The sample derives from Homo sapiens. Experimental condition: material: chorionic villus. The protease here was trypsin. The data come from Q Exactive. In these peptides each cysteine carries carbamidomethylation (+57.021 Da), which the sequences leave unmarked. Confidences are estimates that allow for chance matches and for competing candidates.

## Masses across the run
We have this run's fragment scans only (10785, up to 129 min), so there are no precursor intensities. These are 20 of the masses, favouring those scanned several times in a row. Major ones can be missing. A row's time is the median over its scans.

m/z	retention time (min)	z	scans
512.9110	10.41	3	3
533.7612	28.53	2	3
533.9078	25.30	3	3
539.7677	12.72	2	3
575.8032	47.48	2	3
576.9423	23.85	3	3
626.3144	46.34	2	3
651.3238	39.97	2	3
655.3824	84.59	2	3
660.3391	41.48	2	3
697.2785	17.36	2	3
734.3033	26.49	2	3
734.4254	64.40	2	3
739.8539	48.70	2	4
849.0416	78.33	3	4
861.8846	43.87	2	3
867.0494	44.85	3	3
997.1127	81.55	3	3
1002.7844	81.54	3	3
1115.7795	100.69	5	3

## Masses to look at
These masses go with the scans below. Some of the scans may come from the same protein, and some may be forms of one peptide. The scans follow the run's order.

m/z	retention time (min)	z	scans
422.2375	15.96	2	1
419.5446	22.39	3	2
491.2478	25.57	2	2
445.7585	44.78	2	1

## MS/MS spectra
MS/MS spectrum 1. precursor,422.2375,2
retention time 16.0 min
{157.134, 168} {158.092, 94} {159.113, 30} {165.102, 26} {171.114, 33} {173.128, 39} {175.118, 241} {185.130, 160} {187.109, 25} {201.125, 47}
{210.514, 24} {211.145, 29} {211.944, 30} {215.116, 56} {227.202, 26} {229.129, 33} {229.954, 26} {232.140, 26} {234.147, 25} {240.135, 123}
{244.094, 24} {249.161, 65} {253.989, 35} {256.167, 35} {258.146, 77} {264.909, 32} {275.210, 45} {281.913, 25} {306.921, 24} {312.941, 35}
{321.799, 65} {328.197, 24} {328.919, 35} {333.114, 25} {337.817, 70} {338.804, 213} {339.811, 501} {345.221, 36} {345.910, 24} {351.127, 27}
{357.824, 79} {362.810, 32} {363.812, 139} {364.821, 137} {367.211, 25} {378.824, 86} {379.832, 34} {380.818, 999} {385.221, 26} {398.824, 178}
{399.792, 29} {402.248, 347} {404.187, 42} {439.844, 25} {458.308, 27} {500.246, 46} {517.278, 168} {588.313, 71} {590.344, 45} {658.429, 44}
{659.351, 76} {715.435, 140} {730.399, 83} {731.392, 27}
Peptide: IAAAN(deam)GIGR
Confidence in the match: near certain, 99%
Protein: Phosphoglucomutase-1 (PGM1, P36871)
Annotation:
ion	m/z
a2+	157.13
y1-NH3+	158.09
y1+	175.12
b2+	185.13
y2-NH3+	215.12
y2+	232.14
int. AN(deam)G	244.09
b3+	256.17
y3-NH3+	328.20
y3+	345.22
y4-NH3+	385.22
y4+	402.25
y5-NH3+	500.25
y5+	517.28
y6+	588.31
y7+	659.35
y8+	730.40

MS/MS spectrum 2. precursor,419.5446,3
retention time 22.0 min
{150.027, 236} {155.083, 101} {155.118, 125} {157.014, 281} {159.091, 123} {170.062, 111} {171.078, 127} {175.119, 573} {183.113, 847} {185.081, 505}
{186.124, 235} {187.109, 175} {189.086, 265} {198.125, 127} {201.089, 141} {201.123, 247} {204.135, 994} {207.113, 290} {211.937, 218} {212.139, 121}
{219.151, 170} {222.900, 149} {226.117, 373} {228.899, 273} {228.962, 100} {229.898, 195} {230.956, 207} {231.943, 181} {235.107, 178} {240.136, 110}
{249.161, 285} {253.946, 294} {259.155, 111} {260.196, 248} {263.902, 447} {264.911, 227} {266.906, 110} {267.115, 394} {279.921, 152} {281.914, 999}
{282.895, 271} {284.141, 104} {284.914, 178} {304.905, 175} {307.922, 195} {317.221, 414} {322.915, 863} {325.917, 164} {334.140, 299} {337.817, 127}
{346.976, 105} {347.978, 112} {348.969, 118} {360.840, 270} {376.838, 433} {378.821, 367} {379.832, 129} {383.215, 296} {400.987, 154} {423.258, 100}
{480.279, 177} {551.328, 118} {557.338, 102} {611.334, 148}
Peptide: M(ox)KETAEAYLGK
Confidence in the match: very likely, 90%
Protein: Endoplasmic reticulum chaperone BiP (HSPA5, P11021)
Annotation:
ion	m/z
y2-H2O+	186.12
y2-NH3+	187.11
y2+	204.14
b2-CH4SO+	212.14
y3+	317.22
y4+	480.28
y5+	551.33

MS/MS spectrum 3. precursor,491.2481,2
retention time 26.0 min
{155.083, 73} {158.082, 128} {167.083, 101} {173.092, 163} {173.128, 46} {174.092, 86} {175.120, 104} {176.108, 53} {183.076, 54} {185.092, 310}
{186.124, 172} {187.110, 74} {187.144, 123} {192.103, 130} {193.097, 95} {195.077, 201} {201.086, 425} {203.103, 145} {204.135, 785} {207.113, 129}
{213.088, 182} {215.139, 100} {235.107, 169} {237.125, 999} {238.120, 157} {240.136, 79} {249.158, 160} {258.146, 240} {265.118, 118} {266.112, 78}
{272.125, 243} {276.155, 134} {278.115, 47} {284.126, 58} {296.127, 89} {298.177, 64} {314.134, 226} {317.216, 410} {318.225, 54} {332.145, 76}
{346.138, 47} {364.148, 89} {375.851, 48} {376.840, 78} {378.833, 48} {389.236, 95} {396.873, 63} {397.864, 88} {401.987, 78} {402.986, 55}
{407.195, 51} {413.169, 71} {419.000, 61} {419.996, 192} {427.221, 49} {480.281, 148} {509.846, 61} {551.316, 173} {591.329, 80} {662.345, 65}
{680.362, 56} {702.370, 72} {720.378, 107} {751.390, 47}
Relative to scan 2, this peptide measures about 275.13 Da lighter. Shared peaks include that scan's y2+, y3+, y4+ and y5+.
Peptide: ETAEAYLGK
Confidence in the match: near certain, 99%
Protein: Endoplasmic reticulum chaperone BiP (HSPA5, P11021)
Annotation:
ion	m/z
y2-H2O+	186.12
y2-NH3+	187.11
a2+	203.10
y2+	204.14
b2-H2O+	213.09
int. AEA	272.13
b3-H2O+	284.13
y3+	317.22
int. EAY-H2O	346.14
int. EAY	364.15
b4-H2O+	413.17
y4+	480.28
y5+	551.32
y6-H2O+	662.35
y6+	680.36
y7+	751.39

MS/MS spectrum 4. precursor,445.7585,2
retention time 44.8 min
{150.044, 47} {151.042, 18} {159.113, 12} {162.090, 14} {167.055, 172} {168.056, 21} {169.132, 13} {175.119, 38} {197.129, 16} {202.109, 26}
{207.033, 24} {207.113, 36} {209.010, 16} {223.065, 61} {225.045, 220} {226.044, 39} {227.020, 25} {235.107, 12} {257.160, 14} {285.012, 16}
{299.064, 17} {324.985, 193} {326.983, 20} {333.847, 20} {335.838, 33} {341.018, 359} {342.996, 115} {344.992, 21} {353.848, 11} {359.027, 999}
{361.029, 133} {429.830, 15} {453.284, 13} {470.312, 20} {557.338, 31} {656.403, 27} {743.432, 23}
Peptide: FSVSPVVR
Confidence in the match: very likely, 90%
Protein: Elongation factor 2 (EEF2, P13639)
Annotation:
ion	m/z
y1+	175.12
a2+	207.11
b2+	235.11
y2-NH3+	257.16
y4-NH3+	453.28
y4+	470.31
y5+	557.34
y6+	656.40
y7+	743.43

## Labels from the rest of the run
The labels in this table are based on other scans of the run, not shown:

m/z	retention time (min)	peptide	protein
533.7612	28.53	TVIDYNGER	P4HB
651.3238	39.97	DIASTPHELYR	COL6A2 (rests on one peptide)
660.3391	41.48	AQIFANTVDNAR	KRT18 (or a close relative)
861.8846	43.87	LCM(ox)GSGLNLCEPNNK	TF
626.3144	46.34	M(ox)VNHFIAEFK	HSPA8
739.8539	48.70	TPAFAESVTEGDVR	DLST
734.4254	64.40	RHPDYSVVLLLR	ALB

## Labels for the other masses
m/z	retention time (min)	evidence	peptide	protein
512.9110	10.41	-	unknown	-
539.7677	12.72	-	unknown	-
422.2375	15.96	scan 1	IAAAN(deam)GIGR	PGM1
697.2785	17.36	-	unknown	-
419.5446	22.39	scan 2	M(ox)KETAEAYLGK	HSPA5
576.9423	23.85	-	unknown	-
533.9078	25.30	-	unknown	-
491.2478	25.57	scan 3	ETAEAYLGK	HSPA5
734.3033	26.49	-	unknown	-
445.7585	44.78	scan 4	FSVSPVVR	EEF2
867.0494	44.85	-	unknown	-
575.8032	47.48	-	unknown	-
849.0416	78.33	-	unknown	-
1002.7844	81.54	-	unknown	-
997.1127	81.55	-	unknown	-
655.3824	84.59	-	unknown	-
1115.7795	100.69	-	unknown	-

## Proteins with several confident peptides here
- Scans 2 and 3: 2 peptides of Endoplasmic reticulum chaperone BiP (HSPA5, P11021). These scans cover residues 153-163 of its 654 residues.